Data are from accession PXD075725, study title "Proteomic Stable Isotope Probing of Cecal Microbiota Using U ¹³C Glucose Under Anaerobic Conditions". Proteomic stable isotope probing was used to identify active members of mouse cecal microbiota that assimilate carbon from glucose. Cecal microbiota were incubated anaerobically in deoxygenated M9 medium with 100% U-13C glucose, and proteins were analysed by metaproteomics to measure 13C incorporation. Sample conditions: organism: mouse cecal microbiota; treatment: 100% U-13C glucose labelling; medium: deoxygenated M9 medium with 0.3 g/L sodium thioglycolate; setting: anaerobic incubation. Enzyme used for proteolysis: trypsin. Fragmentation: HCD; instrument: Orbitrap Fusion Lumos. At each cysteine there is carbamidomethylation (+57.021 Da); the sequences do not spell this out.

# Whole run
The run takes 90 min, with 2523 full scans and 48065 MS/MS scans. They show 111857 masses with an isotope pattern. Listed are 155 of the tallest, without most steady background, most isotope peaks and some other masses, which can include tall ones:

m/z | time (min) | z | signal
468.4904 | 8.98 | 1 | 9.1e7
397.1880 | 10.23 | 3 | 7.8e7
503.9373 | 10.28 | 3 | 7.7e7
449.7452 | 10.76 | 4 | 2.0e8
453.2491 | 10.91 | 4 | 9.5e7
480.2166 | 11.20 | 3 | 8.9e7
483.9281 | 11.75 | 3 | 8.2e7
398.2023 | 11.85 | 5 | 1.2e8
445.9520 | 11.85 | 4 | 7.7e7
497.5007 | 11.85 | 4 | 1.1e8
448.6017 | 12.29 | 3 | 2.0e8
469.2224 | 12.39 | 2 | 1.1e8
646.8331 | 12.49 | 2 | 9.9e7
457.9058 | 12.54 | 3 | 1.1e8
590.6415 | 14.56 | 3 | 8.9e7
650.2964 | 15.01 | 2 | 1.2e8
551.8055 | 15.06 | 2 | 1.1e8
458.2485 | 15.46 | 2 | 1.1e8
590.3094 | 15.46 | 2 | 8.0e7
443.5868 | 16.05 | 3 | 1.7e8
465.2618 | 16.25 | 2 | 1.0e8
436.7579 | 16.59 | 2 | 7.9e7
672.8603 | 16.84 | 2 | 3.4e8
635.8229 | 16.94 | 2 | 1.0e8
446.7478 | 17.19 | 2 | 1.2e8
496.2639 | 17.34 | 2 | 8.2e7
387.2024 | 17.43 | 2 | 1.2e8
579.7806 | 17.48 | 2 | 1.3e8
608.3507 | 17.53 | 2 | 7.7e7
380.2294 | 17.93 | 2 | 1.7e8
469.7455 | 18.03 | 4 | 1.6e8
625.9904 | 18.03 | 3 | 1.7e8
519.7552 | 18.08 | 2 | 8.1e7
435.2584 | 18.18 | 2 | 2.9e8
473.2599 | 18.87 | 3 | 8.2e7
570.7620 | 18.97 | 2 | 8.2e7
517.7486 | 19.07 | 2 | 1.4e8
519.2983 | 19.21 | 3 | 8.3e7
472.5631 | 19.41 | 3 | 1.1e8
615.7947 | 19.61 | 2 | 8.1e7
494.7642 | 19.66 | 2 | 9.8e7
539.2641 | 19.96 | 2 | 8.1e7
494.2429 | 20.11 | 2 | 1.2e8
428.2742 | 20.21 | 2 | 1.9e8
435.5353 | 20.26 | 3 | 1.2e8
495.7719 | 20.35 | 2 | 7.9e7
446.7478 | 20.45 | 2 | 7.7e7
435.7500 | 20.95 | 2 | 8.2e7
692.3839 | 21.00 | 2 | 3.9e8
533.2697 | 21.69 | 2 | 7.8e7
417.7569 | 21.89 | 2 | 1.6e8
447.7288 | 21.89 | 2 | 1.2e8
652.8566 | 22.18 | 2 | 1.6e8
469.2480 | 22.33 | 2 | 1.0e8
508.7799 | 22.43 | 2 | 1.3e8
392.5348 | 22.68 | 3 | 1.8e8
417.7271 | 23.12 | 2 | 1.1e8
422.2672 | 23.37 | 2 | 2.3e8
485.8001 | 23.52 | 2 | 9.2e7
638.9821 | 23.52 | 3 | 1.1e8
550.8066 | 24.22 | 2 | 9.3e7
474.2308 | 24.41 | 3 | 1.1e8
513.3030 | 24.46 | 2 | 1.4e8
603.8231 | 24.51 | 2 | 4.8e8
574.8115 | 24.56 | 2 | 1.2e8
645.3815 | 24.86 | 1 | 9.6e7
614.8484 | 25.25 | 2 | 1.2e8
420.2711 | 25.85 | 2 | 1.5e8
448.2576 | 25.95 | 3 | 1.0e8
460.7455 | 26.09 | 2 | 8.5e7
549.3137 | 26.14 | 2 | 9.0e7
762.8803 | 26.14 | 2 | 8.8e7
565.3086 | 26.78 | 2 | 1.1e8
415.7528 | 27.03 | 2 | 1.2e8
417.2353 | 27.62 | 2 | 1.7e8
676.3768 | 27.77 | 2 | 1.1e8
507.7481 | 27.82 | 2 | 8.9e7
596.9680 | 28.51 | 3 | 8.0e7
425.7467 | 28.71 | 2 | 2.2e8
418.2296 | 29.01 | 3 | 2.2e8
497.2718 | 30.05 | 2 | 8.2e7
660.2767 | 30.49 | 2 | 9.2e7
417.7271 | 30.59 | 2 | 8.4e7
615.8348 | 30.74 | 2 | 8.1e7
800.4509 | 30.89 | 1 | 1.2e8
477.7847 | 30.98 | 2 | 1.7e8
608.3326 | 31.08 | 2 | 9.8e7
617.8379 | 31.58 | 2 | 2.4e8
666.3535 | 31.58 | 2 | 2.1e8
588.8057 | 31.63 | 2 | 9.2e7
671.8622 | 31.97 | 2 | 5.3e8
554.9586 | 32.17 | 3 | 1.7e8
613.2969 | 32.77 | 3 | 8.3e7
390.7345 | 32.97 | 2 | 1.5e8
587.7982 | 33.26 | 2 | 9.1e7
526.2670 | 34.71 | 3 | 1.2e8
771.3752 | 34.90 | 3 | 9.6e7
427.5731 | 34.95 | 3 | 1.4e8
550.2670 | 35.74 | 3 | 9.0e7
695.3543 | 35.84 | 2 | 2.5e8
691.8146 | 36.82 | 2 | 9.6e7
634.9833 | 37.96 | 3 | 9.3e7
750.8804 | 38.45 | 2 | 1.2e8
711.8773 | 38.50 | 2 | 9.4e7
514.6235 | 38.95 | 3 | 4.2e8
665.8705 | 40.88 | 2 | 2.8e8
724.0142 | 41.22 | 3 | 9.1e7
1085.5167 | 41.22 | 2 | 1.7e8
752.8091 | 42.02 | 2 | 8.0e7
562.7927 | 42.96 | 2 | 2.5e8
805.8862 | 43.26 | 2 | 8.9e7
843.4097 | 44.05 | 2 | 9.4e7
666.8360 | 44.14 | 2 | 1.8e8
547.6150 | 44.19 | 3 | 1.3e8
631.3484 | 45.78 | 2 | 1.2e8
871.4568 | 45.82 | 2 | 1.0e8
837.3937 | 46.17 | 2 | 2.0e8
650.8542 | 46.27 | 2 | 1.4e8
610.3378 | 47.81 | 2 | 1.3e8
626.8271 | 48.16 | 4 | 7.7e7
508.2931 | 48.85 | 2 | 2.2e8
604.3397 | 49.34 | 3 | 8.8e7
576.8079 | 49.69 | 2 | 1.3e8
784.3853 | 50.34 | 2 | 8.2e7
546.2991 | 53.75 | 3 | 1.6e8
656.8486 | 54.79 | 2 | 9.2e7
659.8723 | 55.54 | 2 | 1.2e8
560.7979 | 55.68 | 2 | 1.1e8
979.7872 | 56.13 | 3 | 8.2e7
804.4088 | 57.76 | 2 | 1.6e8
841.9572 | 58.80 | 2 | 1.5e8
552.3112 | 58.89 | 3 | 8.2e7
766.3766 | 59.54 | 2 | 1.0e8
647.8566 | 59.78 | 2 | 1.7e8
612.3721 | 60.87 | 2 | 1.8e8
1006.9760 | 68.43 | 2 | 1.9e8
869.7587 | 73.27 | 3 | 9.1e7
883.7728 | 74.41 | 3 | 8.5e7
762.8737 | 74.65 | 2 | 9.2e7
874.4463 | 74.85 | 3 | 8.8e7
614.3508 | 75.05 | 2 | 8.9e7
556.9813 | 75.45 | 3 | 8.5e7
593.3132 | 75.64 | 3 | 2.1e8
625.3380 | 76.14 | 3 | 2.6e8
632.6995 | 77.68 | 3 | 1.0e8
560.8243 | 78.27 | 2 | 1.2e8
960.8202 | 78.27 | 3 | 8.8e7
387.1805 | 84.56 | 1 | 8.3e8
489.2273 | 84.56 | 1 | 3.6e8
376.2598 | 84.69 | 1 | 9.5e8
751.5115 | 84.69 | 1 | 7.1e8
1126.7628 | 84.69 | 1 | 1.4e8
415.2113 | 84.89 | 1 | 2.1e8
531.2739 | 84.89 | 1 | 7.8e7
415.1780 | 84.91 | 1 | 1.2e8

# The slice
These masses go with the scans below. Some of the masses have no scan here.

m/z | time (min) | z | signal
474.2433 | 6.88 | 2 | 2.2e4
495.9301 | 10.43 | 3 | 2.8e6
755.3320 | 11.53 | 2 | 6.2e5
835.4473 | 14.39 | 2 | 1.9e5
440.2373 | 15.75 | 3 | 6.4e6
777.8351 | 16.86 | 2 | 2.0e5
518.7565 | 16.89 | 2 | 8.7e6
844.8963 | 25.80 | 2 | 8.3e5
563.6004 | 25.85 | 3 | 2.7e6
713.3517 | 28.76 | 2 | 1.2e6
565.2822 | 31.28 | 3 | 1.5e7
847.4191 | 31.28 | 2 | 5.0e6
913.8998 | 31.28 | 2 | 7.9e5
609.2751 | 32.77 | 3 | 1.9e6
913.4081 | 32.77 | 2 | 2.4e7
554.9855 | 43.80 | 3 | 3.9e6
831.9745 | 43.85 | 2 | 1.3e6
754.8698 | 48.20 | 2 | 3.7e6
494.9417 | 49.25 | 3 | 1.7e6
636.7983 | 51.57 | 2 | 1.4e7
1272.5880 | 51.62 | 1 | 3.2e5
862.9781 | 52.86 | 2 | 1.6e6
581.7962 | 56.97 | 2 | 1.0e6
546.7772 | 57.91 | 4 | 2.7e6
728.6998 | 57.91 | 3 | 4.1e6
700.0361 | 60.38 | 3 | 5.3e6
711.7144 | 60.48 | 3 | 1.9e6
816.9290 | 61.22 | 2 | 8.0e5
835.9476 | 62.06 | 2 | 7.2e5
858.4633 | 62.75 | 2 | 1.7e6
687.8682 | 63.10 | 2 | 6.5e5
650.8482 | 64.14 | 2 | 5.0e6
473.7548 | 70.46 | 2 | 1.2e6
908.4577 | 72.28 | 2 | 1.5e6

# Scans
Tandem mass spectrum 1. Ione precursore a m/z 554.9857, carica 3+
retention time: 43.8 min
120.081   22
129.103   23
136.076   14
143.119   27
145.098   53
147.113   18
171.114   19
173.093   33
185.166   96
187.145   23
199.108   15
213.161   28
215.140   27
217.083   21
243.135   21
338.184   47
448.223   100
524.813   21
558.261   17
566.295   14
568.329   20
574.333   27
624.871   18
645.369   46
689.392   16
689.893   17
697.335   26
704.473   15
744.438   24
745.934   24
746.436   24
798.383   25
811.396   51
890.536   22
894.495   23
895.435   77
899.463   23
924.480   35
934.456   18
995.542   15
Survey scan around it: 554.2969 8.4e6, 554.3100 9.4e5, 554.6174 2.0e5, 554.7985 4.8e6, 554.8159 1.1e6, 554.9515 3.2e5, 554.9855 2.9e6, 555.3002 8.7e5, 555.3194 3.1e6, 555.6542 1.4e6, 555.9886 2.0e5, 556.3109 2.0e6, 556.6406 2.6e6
Ion assignments:
147.113 y1 +K
524.813 y9²⁺
568.329 y10²⁺ +S
624.871 y11²⁺ +L
689.392 y12²⁺ +E
745.934 y13²⁺ +L
173.093 b2 +TA
129.103 y1-H2O
145.098 a2
689.893 y12²⁺ iso1
746.436 y13²⁺ iso1
Peptide: TALELSPVHQVLVEK
Estimated confidence: 0.90

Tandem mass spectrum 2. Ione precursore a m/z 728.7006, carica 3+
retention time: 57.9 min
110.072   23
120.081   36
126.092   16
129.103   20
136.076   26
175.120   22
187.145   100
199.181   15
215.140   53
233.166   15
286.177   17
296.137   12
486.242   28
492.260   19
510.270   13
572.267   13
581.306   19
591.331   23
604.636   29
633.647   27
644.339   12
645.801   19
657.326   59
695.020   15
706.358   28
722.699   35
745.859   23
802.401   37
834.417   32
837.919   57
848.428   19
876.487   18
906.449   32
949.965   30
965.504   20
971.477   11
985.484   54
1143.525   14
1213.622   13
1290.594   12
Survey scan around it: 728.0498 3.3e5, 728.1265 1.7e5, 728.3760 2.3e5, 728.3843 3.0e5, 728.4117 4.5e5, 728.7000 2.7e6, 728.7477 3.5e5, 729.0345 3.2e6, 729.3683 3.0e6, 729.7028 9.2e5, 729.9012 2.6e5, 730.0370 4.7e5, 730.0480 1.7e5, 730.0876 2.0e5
Ion assignments:
175.120 y1 +R
492.260 y4 +MSV
591.331 y5 +V
706.358 y6 +D
834.417 y7 +Q
971.477 y8 +H
486.242 y8²⁺
1143.525 y10 +GD
572.267 y10²⁺
1290.594 y11 +F
645.801 y11²⁺
745.859 y13²⁺ +SI
802.401 y14²⁺ +L
837.919 y15²⁺ +A
906.449 y16²⁺ +H
949.965 y17²⁺ +S
633.647 y17³⁺
985.484 y18²⁺ +A
657.326 y18³⁺
695.020 y19³⁺ +L
215.140 b2 +TL
286.177 b3 +A
510.270 b5 +SH
581.306 b6 +A
1213.622 b12
187.145 a2
722.699 precursor-H2O³⁺
296.137 internal ASH
110.072 H immonium
120.081 F immonium
Peptide: TLASHALSIFGDHQDVMSVR
Estimated confidence: 0.99

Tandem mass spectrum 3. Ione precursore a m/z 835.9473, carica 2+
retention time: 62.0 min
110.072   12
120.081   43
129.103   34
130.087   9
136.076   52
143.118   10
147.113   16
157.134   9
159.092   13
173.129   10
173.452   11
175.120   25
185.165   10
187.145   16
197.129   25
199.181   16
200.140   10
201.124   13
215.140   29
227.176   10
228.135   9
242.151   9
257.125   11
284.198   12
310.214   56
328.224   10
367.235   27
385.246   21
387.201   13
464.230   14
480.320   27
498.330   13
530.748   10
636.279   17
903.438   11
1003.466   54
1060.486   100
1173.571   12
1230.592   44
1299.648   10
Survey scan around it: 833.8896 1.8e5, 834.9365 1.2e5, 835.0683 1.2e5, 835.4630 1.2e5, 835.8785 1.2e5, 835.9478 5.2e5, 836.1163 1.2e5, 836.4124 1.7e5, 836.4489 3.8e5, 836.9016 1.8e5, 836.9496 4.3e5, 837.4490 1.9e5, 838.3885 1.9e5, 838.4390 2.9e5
Ion assignments:
175.120 y1 +R
464.230 y4 +MTG
636.279 y6 +GD
1003.466 y10
1060.486 y11 +G
530.748 y11²⁺
1173.571 y12 +I
1230.592 y13 +G
215.140 b2 +IT
328.224 b3 +I
498.330 b5 +IG
197.129 b2-H2O
310.214 b3-H2O
480.320 b5-H2O
187.145 a2
199.181 internal II-CO
227.176 internal II
228.135 internal GIG
284.198 internal IIG
385.246 internal TIIG
Peptide: ITIIGIGPGNVGDMTGR
Estimated confidence: 0.99

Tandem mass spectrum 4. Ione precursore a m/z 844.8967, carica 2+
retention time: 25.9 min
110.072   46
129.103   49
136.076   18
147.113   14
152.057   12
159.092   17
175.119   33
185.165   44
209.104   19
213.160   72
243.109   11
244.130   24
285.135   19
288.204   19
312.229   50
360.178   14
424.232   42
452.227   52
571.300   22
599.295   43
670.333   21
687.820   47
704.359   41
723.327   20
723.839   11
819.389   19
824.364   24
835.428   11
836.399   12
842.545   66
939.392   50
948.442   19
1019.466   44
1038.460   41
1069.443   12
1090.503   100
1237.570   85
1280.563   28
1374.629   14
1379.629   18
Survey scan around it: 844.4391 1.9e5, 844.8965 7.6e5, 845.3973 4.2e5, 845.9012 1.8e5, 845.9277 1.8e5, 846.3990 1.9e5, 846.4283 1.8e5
Ion assignments:
175.119 y1 +R
288.204 y2 +L
704.359 y6
819.389 y7 +D
1019.466 y9 +AE
1090.503 y10 +A
1237.570 y11 +F
1374.629 y12 +H
687.820 y12²⁺
244.130 b3 +SGV
452.227 b5 +AH
599.295 b6 +F
670.333 b7 +A
424.232 a5
571.300 a6
209.104 internal AH
285.135 internal HF
110.072 H immonium
Peptide: SGVAHFAAEDGEETLR
Estimated confidence: 0.99

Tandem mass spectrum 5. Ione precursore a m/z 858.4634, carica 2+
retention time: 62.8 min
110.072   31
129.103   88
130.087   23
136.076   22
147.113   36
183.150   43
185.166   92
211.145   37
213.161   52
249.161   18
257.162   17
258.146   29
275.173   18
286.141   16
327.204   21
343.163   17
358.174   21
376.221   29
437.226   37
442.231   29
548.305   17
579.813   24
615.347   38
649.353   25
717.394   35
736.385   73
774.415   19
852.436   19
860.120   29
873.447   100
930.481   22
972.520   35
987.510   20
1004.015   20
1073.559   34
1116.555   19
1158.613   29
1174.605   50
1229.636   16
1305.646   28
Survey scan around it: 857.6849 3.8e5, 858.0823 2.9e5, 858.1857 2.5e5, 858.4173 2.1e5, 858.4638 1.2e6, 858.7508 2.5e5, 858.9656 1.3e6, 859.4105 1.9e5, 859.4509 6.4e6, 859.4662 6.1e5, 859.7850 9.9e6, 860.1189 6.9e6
Ion assignments:
147.113 y1 +K
615.347 y6
987.510 y10
1116.555 y11 +E
1229.636 y12 +I
129.103 y1-H2O
130.087 y1-NH3
442.231 y9-NH3²⁺
249.161 a2
136.076 Y immonium
Peptide: YLPIIESGLDPNAVSK
Estimated confidence: 0.90
Apparently also in the isolation window: VLNDKFGVVEGLMTTVHSTTATQK/3 at m/z 859.45, with b2 213.161, y2 275.173, b3 327.204, y3 376.221, y5 548.305, y6 649.353, b6 717.394, y7 736.385, b7 774.415, y8 873.447, y10 1073.559, b11 1158.613, y11 1174.605, y12 1305.646

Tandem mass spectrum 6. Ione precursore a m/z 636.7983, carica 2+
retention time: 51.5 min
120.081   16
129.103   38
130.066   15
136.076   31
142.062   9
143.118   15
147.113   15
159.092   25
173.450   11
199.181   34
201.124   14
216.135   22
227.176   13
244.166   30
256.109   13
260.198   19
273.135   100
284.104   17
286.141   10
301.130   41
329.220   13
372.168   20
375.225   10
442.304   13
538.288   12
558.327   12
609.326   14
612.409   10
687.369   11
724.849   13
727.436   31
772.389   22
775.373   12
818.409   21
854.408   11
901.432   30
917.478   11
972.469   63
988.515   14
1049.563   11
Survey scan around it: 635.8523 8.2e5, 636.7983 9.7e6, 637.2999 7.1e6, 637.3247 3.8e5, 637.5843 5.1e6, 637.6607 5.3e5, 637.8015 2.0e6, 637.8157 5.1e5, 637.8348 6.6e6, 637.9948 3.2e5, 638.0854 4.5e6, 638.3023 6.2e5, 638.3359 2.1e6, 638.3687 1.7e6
Ion assignments:
147.113 y1 +K
260.198 y2 +L
375.225 y3 +D
538.288 y4 +Y
609.326 y5 +A
772.389 y6 +Y
901.432 y7 +E
972.469 y8 +A
301.130 b2 +NW
372.168 b3 +A
129.103 y1-H2O
284.104 b2-NH3
273.135 a2
136.076 Y immonium
159.092 W immonium
Peptide: NWAEYAYDLK
Estimated confidence: 0.99
Apparently also in the isolation window: SKIIGIDLGTTNSCVAVMEGKEPK/4 at m/z 637.58, with b2 216.135, y2 244.166, b3 329.220, b4 442.304, y5 558.327, b6 612.409, y6 687.369, b7 727.436, y7 818.409, y8 917.478, y9 988.515

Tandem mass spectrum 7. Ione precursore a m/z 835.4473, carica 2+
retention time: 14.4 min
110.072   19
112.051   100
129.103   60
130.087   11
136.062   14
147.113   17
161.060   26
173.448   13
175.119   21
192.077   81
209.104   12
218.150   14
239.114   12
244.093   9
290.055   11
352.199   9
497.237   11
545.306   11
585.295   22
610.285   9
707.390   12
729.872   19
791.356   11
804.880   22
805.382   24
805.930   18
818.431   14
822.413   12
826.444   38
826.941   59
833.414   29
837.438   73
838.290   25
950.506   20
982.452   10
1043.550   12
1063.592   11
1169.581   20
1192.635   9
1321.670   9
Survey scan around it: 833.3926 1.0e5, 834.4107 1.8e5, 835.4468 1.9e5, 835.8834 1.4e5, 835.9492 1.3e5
Ion assignments:
147.113 y1 +K
218.150 y2 +A
545.306 y5 +AQQ
1043.550 y9
707.390 y12²⁺ +KEL
129.103 y1-H2O
130.087 y1-NH3
239.114 b2-H2O
497.237 b4-NH3
826.444 precursor-H2O²⁺
826.941 precursor-NH3²⁺
Peptide: QQKELQEQLAQQAK
Estimated confidence: 0.90

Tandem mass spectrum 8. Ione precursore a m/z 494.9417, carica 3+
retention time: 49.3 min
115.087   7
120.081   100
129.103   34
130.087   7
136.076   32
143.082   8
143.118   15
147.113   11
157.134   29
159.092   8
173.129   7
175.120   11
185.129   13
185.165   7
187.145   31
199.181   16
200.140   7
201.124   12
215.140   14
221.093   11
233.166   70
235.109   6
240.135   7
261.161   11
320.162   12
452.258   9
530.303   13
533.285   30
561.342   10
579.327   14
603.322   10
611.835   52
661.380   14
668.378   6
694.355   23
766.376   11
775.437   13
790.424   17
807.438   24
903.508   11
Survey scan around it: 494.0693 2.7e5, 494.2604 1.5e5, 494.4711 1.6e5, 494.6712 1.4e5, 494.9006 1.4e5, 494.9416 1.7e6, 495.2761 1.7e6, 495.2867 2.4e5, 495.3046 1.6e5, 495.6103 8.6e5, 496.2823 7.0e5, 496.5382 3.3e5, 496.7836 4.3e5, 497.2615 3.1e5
Ion assignments:
533.285 y4
661.380 y5 +K
790.424 y6 +E
903.508 y7 +L
452.258 y7²⁺
530.303 y9²⁺ +GV
611.835 y10²⁺ +Y
668.378 y11²⁺ +I
261.161 b2 +FI
603.322 y10-NH3²⁺
233.166 a2
221.093 internal YG
320.162 internal YGV
120.081 F immonium
136.076 Y immonium
Peptide: FIYGVLEKPFRN
Estimated confidence: 0.99

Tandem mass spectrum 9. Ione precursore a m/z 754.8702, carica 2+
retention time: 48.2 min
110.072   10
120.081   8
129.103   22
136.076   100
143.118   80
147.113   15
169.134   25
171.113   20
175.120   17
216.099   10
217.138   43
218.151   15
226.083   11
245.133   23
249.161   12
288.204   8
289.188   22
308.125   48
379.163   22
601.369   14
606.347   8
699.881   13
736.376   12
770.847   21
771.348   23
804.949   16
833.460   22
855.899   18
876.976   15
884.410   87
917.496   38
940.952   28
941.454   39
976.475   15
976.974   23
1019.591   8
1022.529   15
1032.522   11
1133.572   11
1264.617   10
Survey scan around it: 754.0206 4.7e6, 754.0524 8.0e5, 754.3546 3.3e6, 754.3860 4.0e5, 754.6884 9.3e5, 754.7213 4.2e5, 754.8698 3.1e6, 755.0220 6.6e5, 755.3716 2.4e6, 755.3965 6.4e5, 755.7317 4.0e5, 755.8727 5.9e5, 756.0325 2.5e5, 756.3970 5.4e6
Ion assignments:
147.113 y1 +K
606.347 y6
917.496 y9 +PVD
1032.522 y10 +D
1133.572 y11 +T
1264.617 y12 +M
245.133 b2 +IM
129.103 y1-H2O
217.138 a2
Peptide: IMMTDPVDSLGTTK
Estimated confidence: 0.90

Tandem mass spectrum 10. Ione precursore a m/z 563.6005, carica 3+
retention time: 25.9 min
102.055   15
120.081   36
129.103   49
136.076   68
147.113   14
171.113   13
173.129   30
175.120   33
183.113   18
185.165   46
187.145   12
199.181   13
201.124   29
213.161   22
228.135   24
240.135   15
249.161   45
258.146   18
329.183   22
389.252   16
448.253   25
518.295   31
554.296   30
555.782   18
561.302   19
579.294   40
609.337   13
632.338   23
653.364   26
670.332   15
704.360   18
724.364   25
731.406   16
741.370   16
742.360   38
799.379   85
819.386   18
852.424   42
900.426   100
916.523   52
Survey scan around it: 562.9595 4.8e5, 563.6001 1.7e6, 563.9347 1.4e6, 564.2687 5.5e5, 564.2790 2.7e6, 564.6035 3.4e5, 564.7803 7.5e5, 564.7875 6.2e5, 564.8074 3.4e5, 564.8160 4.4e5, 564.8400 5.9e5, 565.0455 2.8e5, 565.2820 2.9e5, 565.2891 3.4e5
The same neutral mass as scan 4, in a different charge state and at about the same time. Recurring here: scan 4's b7, y1, y6 and y7.
Ion assignments:
175.120 y1 +R
389.252 y3 +TL
518.295 y4 +E
704.360 y6 +GE
819.386 y7 +D
670.332 b7
741.370 b8 +A
102.055 E immonium
120.081 F immonium
Peptide: SGVAHFAAEDGEETLR
Estimated confidence: 0.90

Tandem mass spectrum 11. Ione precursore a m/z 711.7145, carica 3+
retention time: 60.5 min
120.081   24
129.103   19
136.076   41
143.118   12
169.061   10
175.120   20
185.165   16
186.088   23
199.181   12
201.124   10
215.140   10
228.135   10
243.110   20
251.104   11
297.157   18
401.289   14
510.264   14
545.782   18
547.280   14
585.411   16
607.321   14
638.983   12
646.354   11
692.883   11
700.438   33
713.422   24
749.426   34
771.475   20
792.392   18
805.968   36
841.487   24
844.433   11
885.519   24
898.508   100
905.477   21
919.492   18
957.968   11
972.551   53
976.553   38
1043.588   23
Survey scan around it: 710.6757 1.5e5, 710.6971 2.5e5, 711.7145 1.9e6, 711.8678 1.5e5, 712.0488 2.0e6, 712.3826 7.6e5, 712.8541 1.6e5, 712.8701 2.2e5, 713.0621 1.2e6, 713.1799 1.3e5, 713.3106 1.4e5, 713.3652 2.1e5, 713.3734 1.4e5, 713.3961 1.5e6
Ion assignments:
175.120 y1 +R
401.289 y3 +II
585.411 y5 +AI
700.438 y6 +D
771.475 y7 +A
885.519 y8 +N
972.551 y9 +S
1043.588 y10 +A
792.392 b7
905.477 b8 +L
510.264 b9²⁺ +N
545.782 b10²⁺ +A
136.076 Y immonium
Peptide: YGSKQDLLNAASNADAIIIR
Estimated confidence: 0.99

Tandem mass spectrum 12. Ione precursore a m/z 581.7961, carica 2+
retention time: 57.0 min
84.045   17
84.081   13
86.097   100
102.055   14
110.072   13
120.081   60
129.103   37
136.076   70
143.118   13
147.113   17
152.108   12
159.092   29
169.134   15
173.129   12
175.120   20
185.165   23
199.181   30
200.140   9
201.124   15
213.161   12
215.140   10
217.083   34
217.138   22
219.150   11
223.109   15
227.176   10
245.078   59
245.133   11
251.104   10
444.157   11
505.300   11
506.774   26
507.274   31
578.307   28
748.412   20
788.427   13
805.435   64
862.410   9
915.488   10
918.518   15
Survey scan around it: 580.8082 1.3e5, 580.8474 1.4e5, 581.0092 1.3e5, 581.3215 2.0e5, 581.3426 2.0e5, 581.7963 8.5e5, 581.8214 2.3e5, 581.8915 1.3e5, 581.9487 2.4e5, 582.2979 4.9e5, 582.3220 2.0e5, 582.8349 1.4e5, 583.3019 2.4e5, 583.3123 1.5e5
Ion assignments:
175.120 y1 +R
507.274 y4 +NAF
578.307 y5 +A
748.412 y7 +GL
805.435 y8 +G
918.518 y9 +L
245.078 b2 +DE
217.083 a2
84.045 E-H2O immonium
86.097 L/I immonium
102.055 E immonium
120.081 F immonium
Peptide: DELGGLANAFR
Estimated confidence: 0.99

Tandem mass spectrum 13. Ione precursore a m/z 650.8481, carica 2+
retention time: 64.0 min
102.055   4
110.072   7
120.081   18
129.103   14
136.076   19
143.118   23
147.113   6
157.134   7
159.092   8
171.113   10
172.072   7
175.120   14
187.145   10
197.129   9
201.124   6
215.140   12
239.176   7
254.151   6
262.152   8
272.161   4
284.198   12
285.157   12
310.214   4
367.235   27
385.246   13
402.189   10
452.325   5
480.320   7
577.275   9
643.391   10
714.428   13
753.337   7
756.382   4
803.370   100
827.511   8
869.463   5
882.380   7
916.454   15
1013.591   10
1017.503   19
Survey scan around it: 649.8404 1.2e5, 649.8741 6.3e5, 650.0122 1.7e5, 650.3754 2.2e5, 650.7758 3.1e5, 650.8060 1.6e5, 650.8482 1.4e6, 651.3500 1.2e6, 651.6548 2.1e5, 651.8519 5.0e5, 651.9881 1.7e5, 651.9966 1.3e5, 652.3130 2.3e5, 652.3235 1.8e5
Ion assignments:
175.120 y1 +R
262.152 y2 +S
577.275 y4 +WE
803.370 y6 +PE
402.189 y6²⁺
916.454 y7 +L
1017.503 y8 +T
171.113 b2 +GL
284.198 b3 +L
385.246 b4 +T
367.235 b4-H2O
480.320 b5-H2O
143.118 a2
187.145 internal LT-CO
197.129 internal LT-H2O
215.140 internal LT
102.055 E immonium
159.092 W immonium
Peptide: GLLTLPEWESR
Estimated confidence: 0.99
Apparently also in the isolation window: NGIWLAGGGALLR/2 at m/z 649.37, with b2 172.072, b3 285.157, y7 643.391, y8 714.428, y9 827.511, y10 1013.591

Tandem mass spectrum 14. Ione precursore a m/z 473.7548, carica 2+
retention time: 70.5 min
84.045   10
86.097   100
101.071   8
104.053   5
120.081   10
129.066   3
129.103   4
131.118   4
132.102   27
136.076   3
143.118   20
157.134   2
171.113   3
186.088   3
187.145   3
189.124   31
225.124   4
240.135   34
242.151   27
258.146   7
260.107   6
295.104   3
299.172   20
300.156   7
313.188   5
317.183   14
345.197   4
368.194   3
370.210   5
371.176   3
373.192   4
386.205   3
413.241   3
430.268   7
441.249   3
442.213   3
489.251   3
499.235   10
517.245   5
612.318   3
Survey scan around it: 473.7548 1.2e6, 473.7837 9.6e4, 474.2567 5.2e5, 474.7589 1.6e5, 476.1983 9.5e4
Ion assignments:
132.102 y1 +L
189.124 y2 +G
317.183 y3 +Q
430.268 y4 +I
258.146 b3 +GSL
517.245 b6 +MGA
171.113 y2-H2O
299.172 y3-H2O
300.156 y3-NH3
413.241 y4-NH3
240.135 b3-H2O
371.176 b4-H2O
499.235 b6-H2O
612.318 b7-H2O
489.251 a6
129.066 internal GA
186.088 internal QG
242.151 internal IQ
260.107 internal MGA
313.188 internal AIQ
370.210 internal GAIQ
373.192 internal LMGA
84.045 Q-NH3 immonium
86.097 L/I immonium
101.071 Q immonium
104.053 M immonium
Peptide: GSLMGAIQGL
Estimated confidence: 0.99

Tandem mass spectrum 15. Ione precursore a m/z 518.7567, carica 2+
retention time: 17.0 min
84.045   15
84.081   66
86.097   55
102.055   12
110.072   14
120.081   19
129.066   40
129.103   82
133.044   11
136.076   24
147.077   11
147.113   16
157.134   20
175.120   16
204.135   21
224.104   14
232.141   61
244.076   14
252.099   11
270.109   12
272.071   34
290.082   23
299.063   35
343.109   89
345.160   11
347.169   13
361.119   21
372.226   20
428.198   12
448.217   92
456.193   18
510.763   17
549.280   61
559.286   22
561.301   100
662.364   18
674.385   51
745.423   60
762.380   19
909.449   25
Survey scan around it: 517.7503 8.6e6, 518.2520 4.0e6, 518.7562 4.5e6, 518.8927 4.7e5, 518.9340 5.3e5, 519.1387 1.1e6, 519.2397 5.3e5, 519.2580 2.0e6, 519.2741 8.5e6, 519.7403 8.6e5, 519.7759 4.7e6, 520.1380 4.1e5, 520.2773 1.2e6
Ion assignments:
175.120 y1 +R
549.280 y4 +PNY
662.364 y5 +L
84.045 E-H2O immonium
86.097 L/I immonium
102.055 E immonium
136.076 Y immonium
Peptide: SGTELPNYR
Estimated confidence: 0.90
Apparently also in the isolation window: ECALITDGR/2 at m/z 517.75, with y2 232.141, b2 290.082, y3 347.169, b3 361.119, y4 448.217, y5 561.301, y6 674.385, y7 745.423

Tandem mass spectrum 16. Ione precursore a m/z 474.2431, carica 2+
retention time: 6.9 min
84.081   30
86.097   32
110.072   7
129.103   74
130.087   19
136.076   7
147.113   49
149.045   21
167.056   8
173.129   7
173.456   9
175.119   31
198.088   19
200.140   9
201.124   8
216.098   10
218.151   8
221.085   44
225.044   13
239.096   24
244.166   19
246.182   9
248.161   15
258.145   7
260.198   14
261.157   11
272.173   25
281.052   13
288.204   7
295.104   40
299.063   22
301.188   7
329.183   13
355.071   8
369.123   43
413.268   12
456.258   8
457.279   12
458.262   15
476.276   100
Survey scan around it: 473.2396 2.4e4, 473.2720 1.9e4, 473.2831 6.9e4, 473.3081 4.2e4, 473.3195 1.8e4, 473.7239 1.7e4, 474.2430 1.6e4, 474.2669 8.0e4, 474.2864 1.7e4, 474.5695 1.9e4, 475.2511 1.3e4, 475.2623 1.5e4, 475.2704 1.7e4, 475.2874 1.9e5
Ion assignments: no assignments
Peptide: no confident match

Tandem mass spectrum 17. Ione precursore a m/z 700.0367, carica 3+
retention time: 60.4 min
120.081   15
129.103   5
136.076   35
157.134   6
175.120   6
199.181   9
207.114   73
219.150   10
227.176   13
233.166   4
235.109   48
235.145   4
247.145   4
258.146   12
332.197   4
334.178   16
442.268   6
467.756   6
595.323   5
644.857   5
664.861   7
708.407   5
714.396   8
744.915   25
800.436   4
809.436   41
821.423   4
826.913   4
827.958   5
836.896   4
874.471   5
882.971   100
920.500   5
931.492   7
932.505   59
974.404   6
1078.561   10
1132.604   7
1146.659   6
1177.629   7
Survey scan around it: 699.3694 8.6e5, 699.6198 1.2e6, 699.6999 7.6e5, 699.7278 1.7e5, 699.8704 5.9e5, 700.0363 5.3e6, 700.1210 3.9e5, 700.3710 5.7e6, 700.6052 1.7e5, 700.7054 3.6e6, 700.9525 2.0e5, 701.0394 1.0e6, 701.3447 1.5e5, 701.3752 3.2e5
Ion assignments:
175.120 y1 +R
595.323 y5
708.407 y6 +L
467.756 y8²⁺ +PE
1132.604 y10 +PT
644.857 y11²⁺ +R
744.915 y13²⁺ +SL
809.436 y14²⁺ +E
882.971 y15²⁺ +F
932.505 y16²⁺ +V
235.109 b2 +AY
334.178 b3 +V
800.436 y14-H2O²⁺
207.114 a2
219.150 internal VF-CO
247.145 internal VF
120.081 F immonium
136.076 Y immonium
Peptide: AYVFESLRPTPELSYAVR
Estimated confidence: 0.99

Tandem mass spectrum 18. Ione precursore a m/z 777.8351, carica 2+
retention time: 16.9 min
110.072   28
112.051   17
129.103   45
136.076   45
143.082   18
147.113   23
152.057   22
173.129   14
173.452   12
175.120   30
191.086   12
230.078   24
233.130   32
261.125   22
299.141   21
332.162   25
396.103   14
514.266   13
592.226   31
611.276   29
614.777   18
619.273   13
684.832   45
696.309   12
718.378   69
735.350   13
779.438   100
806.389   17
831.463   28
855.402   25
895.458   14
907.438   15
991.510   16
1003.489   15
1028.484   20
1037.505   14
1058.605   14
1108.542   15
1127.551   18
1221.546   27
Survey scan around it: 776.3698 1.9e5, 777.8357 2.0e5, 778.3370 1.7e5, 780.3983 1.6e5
Ion assignments:
175.120 y1 +R
619.273 y5
855.402 y7 +HV
614.777 y11²⁺
696.309 y12²⁺ +Y
299.141 a2
110.072 H immonium
136.076 Y immonium
Peptide: YYGGCVHVDEAER
Estimated confidence: 0.90

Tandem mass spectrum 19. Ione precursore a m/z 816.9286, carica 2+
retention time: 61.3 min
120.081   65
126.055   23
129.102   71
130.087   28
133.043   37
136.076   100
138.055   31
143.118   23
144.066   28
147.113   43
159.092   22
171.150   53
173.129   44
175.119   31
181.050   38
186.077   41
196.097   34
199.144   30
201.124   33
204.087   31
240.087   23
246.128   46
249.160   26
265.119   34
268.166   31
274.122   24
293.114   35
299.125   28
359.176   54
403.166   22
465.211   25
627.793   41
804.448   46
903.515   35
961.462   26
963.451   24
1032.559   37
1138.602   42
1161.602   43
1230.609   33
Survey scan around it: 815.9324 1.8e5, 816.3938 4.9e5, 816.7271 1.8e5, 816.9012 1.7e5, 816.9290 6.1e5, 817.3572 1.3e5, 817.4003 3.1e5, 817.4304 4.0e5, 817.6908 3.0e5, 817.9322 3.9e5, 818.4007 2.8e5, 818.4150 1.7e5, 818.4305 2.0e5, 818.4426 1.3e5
Ion assignments:
147.113 y1 +K
804.448 y8
903.515 y9 +V
1032.559 y10 +E
1161.602 y11 +E
199.144 b2 +VV
359.176 b3 +C
129.102 y1-H2O
130.087 y1-NH3
171.150 a2
403.166 internal CLE
133.043 C(cam) immonium
Peptide: VVCLEEVTTVADGIK
Estimated confidence: 0.99

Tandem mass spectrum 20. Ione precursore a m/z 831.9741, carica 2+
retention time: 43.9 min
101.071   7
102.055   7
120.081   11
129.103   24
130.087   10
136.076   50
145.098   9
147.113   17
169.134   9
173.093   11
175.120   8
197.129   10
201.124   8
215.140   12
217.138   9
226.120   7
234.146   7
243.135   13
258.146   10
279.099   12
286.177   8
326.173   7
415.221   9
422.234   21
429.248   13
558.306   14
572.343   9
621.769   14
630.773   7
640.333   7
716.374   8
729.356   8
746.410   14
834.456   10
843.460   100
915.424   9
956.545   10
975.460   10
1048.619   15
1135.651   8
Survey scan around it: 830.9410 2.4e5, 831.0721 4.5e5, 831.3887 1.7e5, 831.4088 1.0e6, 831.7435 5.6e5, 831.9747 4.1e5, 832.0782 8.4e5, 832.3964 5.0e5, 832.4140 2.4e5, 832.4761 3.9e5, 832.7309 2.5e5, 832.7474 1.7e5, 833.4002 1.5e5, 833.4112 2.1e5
Ion assignments:
147.113 y1 +K
1048.619 y9
1135.651 y10 +S
173.093 b2 +TA
286.177 b3 +L
415.221 b4 +E
129.103 y1-H2O
130.087 y1-NH3
258.146 y2-H2O
145.098 a2
101.071 Q immonium
102.055 E immonium
Peptide: TALELSPVHQVLVEK
Estimated confidence: 0.90

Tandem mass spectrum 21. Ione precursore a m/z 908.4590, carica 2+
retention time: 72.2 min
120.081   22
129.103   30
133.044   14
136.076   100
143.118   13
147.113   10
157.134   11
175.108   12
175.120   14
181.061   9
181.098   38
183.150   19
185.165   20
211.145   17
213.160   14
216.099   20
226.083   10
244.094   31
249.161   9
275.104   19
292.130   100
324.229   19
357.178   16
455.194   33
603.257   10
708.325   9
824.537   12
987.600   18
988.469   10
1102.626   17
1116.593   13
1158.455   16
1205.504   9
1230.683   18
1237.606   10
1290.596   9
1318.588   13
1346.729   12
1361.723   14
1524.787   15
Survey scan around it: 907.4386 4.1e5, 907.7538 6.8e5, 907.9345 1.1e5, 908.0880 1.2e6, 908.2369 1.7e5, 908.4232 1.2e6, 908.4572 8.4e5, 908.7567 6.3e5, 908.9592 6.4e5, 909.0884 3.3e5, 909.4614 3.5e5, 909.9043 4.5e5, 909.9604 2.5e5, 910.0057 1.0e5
Ion assignments:
175.108 y2 +VG
824.537 y8
987.600 y9 +Y
1102.626 y10 +D
1230.683 y11 +Q
1361.723 y12 +M
1524.787 y13 +Y
292.130 b2 +YQ
455.194 b3 +Y
1205.504 b9
603.257 b9²⁺
1318.588 b10 +L
708.325 b11²⁺ +P
275.104 b2-NH3
1290.596 a10
183.150 internal LP-CO
185.165 internal LV-CO
211.145 internal LP
213.160 internal LV
216.099 internal QD-CO
244.094 internal QD
324.229 internal LPI
136.076 Y immonium
Peptide: YQYMQDYGRLPILVG
Estimated confidence: 0.99

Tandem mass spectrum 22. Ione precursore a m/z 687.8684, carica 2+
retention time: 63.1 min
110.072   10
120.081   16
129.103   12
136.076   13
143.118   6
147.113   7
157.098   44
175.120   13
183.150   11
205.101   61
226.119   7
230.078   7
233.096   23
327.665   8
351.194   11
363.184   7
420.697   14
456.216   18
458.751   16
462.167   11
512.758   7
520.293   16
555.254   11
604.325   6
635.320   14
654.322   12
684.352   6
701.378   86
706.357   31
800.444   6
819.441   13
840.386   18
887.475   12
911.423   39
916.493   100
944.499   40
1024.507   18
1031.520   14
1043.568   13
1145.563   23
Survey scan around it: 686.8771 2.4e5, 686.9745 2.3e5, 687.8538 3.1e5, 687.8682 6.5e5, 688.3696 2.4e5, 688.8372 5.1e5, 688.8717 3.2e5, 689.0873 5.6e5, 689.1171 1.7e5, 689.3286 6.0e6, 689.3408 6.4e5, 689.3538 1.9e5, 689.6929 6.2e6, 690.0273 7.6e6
Ion assignments:
147.113 y1 +K
129.103 y1-H2O
143.118 a2
Peptide: GLVASIEAADAMVK
Estimated confidence: 0.60
Could also be: KDTLPESRQATK isolated at M+1, 0.15

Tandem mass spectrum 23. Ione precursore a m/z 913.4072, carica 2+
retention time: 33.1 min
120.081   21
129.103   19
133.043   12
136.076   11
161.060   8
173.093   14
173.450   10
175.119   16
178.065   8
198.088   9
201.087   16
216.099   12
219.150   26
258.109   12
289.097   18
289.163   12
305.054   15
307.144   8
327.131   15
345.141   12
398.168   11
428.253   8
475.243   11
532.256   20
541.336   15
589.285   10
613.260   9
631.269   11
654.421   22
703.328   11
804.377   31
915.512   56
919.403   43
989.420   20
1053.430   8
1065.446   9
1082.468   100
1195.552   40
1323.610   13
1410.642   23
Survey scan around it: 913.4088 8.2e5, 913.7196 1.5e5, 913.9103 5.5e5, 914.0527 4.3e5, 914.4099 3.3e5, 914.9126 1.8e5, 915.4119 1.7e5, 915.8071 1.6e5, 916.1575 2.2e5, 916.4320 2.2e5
Ion assignments:
175.119 y1 +R
289.163 y2 +N
475.243 y3 +W
589.285 y4 +N
703.328 y5 +N
804.377 y6 +T
919.403 y7 +D
1082.468 y8 +Y
1195.552 y9 +I
1323.610 y10 +Q
1410.642 y11 +S
201.087 b2 +AE
258.109 b3 +G
345.141 b4 +S
631.269 b7 +ASQ
1065.446 y8-NH3
327.131 b4-H2O
398.168 b5-H2O
613.260 b7-H2O
173.093 a2
198.088 internal SQ-H2O
216.099 internal SQ
136.076 Y immonium
Peptide: AEGSASQIYDTNNWNR
Estimated confidence: 0.99

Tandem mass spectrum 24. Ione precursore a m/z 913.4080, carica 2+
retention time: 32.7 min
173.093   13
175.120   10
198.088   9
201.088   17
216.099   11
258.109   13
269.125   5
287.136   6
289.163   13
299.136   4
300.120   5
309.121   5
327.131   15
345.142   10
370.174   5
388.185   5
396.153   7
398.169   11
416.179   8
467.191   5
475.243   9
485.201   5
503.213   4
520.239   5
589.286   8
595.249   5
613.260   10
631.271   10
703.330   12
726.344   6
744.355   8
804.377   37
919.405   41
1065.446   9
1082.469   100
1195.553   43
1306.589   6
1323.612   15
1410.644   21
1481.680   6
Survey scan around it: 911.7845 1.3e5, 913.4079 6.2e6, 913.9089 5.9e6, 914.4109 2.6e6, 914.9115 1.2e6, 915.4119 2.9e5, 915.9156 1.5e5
The same precursor as scan 23 and at about the same time. Shared peaks include scan 23's y4, y5, y6, y7, y8, y9, y10 and y11.
Ion assignments:
175.120 y1 +R
289.163 y2 +N
475.243 y3 +W
589.286 y4 +N
703.330 y5 +N
804.377 y6 +T
919.405 y7 +D
1082.469 y8 +Y
1195.553 y9 +I
1323.612 y10 +Q
1410.644 y11 +S
1481.680 y12 +A
201.088 b2 +AE
258.109 b3 +G
345.142 b4 +S
416.179 b5 +A
503.213 b6 +S
631.271 b7 +Q
744.355 b8 +I
1065.446 y8-NH3
1306.589 y10-NH3
327.131 b4-H2O
398.169 b5-H2O
485.201 b6-H2O
613.260 b7-H2O
726.344 b8-H2O
173.093 a2
388.185 a5
198.088 internal SQ-H2O
216.099 internal SQ
269.125 internal ASQ-H2O
287.136 internal ASQ
520.239 internal QIYD
Peptide: AEGSASQIYDTNNWNR
Estimated confidence: 0.99

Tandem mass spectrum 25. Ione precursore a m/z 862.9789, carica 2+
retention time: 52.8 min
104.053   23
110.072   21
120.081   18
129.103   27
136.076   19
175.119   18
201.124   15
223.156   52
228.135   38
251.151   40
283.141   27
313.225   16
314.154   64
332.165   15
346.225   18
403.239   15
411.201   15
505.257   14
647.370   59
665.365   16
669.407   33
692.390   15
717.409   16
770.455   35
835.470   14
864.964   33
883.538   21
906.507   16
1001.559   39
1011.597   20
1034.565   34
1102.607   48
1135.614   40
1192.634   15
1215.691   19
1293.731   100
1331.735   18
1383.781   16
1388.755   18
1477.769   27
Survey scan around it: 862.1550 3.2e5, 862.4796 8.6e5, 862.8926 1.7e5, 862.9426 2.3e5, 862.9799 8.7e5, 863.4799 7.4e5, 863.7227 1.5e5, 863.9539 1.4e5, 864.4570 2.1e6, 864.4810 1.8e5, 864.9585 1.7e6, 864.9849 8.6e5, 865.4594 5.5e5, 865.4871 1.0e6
Ion assignments:
175.119 y1 +R
505.257 y4 +CVA
717.409 y6 +LV
1001.559 y9 +GQV
1102.607 y10 +T
1215.691 y11 +L
1383.781 y13 +PA
692.390 y13²⁺
228.135 b2 +IN
283.141 internal NPA
Peptide: INNPALTGQVLVCVAR
Estimated confidence: 0.99
Apparently also in the isolation window: LSMVPGQQITPNIVAR/2 at m/z 862.48, with b2 201.124, b3 332.165, y6 669.407, y7 770.455, y8 883.538, y9 1011.597, y12 1293.731

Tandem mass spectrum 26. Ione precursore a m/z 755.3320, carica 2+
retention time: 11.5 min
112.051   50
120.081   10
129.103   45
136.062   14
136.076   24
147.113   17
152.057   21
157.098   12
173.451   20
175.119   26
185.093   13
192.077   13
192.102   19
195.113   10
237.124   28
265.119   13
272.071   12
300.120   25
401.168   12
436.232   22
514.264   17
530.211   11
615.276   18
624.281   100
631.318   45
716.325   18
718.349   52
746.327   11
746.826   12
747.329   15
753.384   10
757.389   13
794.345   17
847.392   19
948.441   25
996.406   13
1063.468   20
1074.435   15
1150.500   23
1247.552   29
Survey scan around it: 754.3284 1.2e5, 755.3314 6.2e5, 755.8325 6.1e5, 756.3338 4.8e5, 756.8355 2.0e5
Ion assignments:
175.119 y1 +R
436.232 y3 +NF
794.345 y6 +END
996.406 y8 +SD
514.264 b4
716.325 b6 +SD
1074.435 b9 +END
746.327 precursor-H2O²⁺
746.826 precursor-NH3²⁺
120.081 F immonium
747.329 precursor-NH3²⁺ iso1
Peptide: LREDSDENDNFR
Estimated confidence: 0.90

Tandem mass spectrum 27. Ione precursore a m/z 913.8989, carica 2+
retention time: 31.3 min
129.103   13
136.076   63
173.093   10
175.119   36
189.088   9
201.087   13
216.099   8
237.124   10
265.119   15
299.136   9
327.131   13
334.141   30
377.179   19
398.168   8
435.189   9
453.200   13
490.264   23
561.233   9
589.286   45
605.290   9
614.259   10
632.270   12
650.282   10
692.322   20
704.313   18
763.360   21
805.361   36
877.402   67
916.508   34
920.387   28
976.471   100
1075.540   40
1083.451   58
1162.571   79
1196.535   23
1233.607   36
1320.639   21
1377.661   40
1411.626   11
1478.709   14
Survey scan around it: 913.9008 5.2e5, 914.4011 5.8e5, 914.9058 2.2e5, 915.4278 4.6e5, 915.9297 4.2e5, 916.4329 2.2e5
Against scan 24, the neutral mass is about 0.98 Da heavier. Shared peaks include that scan's b2, y1 and y4. Shifted by that mass: that scan's y5 to 704.313, y6 to 805.361, y7 to 920.387, y8 to 1083.451, y9 to 1196.535.
Ion assignments:
175.119 y1 +R
589.286 y4 +NWN
704.313 y5 +N(deam)
805.361 y6 +T
920.387 y7 +D
1083.451 y8 +Y
1196.535 y9 +I
1411.626 y11 +SQ
201.087 b2 +AE
327.131 b4-H2O
398.168 b5-H2O
173.093 a2
216.099 internal GSA
136.076 Y immonium
Peptide: AEGSASQIYDTN(deam)NWNR
Estimated confidence: 0.90
Could also be: AEGSASQIYDTNNWN(deam)R, 0.05

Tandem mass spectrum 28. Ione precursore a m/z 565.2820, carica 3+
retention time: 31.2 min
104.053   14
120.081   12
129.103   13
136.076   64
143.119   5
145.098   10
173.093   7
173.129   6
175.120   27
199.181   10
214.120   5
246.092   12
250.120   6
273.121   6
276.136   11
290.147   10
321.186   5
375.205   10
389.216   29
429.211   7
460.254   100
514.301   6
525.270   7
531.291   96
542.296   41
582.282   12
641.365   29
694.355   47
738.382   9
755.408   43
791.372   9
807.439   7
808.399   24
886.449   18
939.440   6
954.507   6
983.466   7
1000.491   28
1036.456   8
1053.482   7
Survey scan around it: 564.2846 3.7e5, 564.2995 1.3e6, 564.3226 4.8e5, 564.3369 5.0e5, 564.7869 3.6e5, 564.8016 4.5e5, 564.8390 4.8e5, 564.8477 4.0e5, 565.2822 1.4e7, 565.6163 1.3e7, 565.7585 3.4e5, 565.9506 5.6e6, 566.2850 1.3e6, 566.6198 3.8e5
Ion assignments:
175.120 y1 +R
290.147 y2 +D
389.216 y3 +V
460.254 y4 +A
531.291 y5 +A
694.355 y6 +Y
808.399 y7 +N
939.440 y8 +M
1053.482 y9 +N
429.211 b4
542.296 b5 +I
641.365 b6 +V
321.186 b6²⁺
755.408 b7 +N
886.449 b8 +M
1000.491 b9 +N
582.282 b10²⁺ +Y
273.121 y2-NH3
791.372 y7-NH3
1036.456 y9-NH3
525.270 b5-NH3
738.382 b7-NH3
983.466 b9-NH3
514.301 a5
214.120 internal VN
246.092 internal NM
104.053 M immonium
136.076 Y immonium
Peptide: KGENIVNMNYAAVDR
Estimated confidence: 0.99

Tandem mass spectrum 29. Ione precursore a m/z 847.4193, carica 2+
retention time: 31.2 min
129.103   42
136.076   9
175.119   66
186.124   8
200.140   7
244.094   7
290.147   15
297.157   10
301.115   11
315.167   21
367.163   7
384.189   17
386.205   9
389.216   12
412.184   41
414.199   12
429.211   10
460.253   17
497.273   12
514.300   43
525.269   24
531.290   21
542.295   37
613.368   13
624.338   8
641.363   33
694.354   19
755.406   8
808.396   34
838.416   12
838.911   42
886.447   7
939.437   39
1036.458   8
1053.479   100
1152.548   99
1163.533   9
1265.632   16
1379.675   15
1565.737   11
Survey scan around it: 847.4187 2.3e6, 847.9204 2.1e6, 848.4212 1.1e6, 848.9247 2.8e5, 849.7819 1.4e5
Same neutral mass as scan 28, in a different charge state and at about the same time. Recurring here: that scan's y2, y3, y4, y5, y6, y7, y8 and y9.
Ion assignments:
175.119 y1 +R
290.147 y2 +D
389.216 y3 +V
460.253 y4 +A
531.290 y5 +A
694.354 y6 +Y
808.396 y7 +N
939.437 y8 +M
1053.479 y9 +N
1152.548 y10 +V
1265.632 y11 +I
1379.675 y12 +N
1565.737 y14 +GE
186.124 b2 +KG
315.167 b3 +E
429.211 b4 +N
542.295 b5 +I
641.363 b6 +V
755.406 b7 +N
886.447 b8 +M
1036.458 y9-NH3
297.157 b3-H2O
412.184 b4-NH3
525.269 b5-NH3
624.338 b6-NH3
514.300 a5
613.368 a6
838.416 precursor-H2O²⁺
838.911 precursor-NH3²⁺
244.094 internal EN
301.115 internal GEN
414.199 internal GENI
136.076 Y immonium
Peptide: KGENIVNMNYAAVDR
Estimated confidence: 0.99

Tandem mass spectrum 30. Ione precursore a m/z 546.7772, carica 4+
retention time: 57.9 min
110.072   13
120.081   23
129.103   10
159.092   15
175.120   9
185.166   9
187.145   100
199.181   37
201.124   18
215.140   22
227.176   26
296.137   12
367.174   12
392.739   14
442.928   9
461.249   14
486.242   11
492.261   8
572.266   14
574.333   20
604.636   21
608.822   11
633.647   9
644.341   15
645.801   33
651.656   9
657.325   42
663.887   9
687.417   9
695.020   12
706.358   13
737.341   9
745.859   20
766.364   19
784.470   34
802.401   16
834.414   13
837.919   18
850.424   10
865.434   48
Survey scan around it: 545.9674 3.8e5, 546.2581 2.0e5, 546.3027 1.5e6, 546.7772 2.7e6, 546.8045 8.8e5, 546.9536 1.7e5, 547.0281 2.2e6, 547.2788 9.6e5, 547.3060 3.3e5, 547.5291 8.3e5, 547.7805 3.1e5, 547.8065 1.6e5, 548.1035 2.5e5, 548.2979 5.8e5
Same neutral mass as scan 2, in a different charge state and at about the same time. Shared peaks include that scan's y10²⁺, y11²⁺, y13²⁺, y14²⁺, y15²⁺, y17³⁺, y18³⁺ and y19³⁺.
Ion assignments:
175.120 y1 +R
492.261 y4 +MSV
706.358 y6 +DV
834.414 y7 +Q
486.242 y8²⁺ +H
572.266 y10²⁺ +GD
645.801 y11²⁺ +F
745.859 y13²⁺ +SI
802.401 y14²⁺ +L
837.919 y15²⁺ +A
604.636 y16³⁺ +H
633.647 y17³⁺ +S
657.325 y18³⁺ +A
695.020 y19³⁺ +L
215.140 b2 +TL
737.341 y13-NH3²⁺
187.145 a2
201.124 internal LS
296.137 internal ASH
367.174 internal ASHA
110.072 H immonium
120.081 F immonium
Peptide: TLASHALSIFGDHQDVMSVR
Estimated confidence: 0.99
Apparently also in the isolation window: WAIDHNIPLLTNAR/3 at m/z 545.30, with y4 461.249, y5 574.333, y6 687.417, y7 784.470, b7 850.424

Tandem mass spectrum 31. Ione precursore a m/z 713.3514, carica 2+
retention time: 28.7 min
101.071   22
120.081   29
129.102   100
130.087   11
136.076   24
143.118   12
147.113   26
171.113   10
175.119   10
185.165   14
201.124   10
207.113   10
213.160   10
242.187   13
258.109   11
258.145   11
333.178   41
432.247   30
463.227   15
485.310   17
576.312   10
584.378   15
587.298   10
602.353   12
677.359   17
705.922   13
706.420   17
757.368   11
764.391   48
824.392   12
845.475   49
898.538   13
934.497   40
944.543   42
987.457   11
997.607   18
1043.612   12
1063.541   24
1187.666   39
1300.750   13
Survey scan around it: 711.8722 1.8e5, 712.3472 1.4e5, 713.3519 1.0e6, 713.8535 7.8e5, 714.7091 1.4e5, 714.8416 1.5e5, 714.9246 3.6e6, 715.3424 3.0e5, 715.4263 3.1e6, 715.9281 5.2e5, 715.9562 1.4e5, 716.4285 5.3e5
Ion assignments:
175.119 y1 +R
463.227 y4 +SNS
576.312 y5 +L
677.359 y6 +T
764.391 y7 +S
934.497 y9 +GL
1063.541 y10 +E
587.298 y11-H2O²⁺
207.113 a2
258.145 internal GLS
101.071 Q immonium
120.081 F immonium
Peptide: FSQEGLSTLSNSR
Estimated confidence: 0.99

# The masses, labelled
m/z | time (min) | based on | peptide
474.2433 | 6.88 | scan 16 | unknown
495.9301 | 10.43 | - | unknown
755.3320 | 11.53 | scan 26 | LREDSDENDNFR
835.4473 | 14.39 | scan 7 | QQKELQEQLAQQAK
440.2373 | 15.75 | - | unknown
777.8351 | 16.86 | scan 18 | YYGGCVHVDEAER
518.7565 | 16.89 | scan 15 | SGTELPNYR
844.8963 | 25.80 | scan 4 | SGVAHFAAEDGEETLR
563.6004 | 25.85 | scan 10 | SGVAHFAAEDGEETLR
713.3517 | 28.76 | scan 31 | FSQEGLSTLSNSR
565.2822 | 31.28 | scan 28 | KGENIVNMNYAAVDR
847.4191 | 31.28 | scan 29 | KGENIVNMNYAAVDR
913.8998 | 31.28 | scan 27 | AEGSASQIYDTN(deam)NWNR (site uncertain)
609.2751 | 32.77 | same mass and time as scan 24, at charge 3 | AEGSASQIYDTNNWNR
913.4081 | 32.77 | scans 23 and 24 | AEGSASQIYDTNNWNR
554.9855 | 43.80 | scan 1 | TALELSPVHQVLVEK
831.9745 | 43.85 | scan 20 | TALELSPVHQVLVEK
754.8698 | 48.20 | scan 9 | IMMTDPVDSLGTTK
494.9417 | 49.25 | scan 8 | FIYGVLEKPFRN
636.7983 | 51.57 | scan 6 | NWAEYAYDLK
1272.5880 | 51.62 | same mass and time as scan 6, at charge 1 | NWAEYAYDLK
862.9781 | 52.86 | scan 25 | INNPALTGQVLVCVAR
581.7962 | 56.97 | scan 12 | DELGGLANAFR
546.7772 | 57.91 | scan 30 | TLASHALSIFGDHQDVMSVR
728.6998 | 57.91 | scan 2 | TLASHALSIFGDHQDVMSVR
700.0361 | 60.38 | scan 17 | AYVFESLRPTPELSYAVR
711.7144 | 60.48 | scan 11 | YGSKQDLLNAASNADAIIIR
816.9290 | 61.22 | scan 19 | VVCLEEVTTVADGIK
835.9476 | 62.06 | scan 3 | ITIIGIGPGNVGDMTGR
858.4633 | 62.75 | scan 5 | YLPIIESGLDPNAVSK
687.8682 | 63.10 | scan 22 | GLVASIEAADAMVK (uncertain)
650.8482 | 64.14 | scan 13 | GLLTLPEWESR
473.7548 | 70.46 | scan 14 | GSLMGAIQGL
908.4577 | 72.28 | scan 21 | YQYMQDYGRLPILVG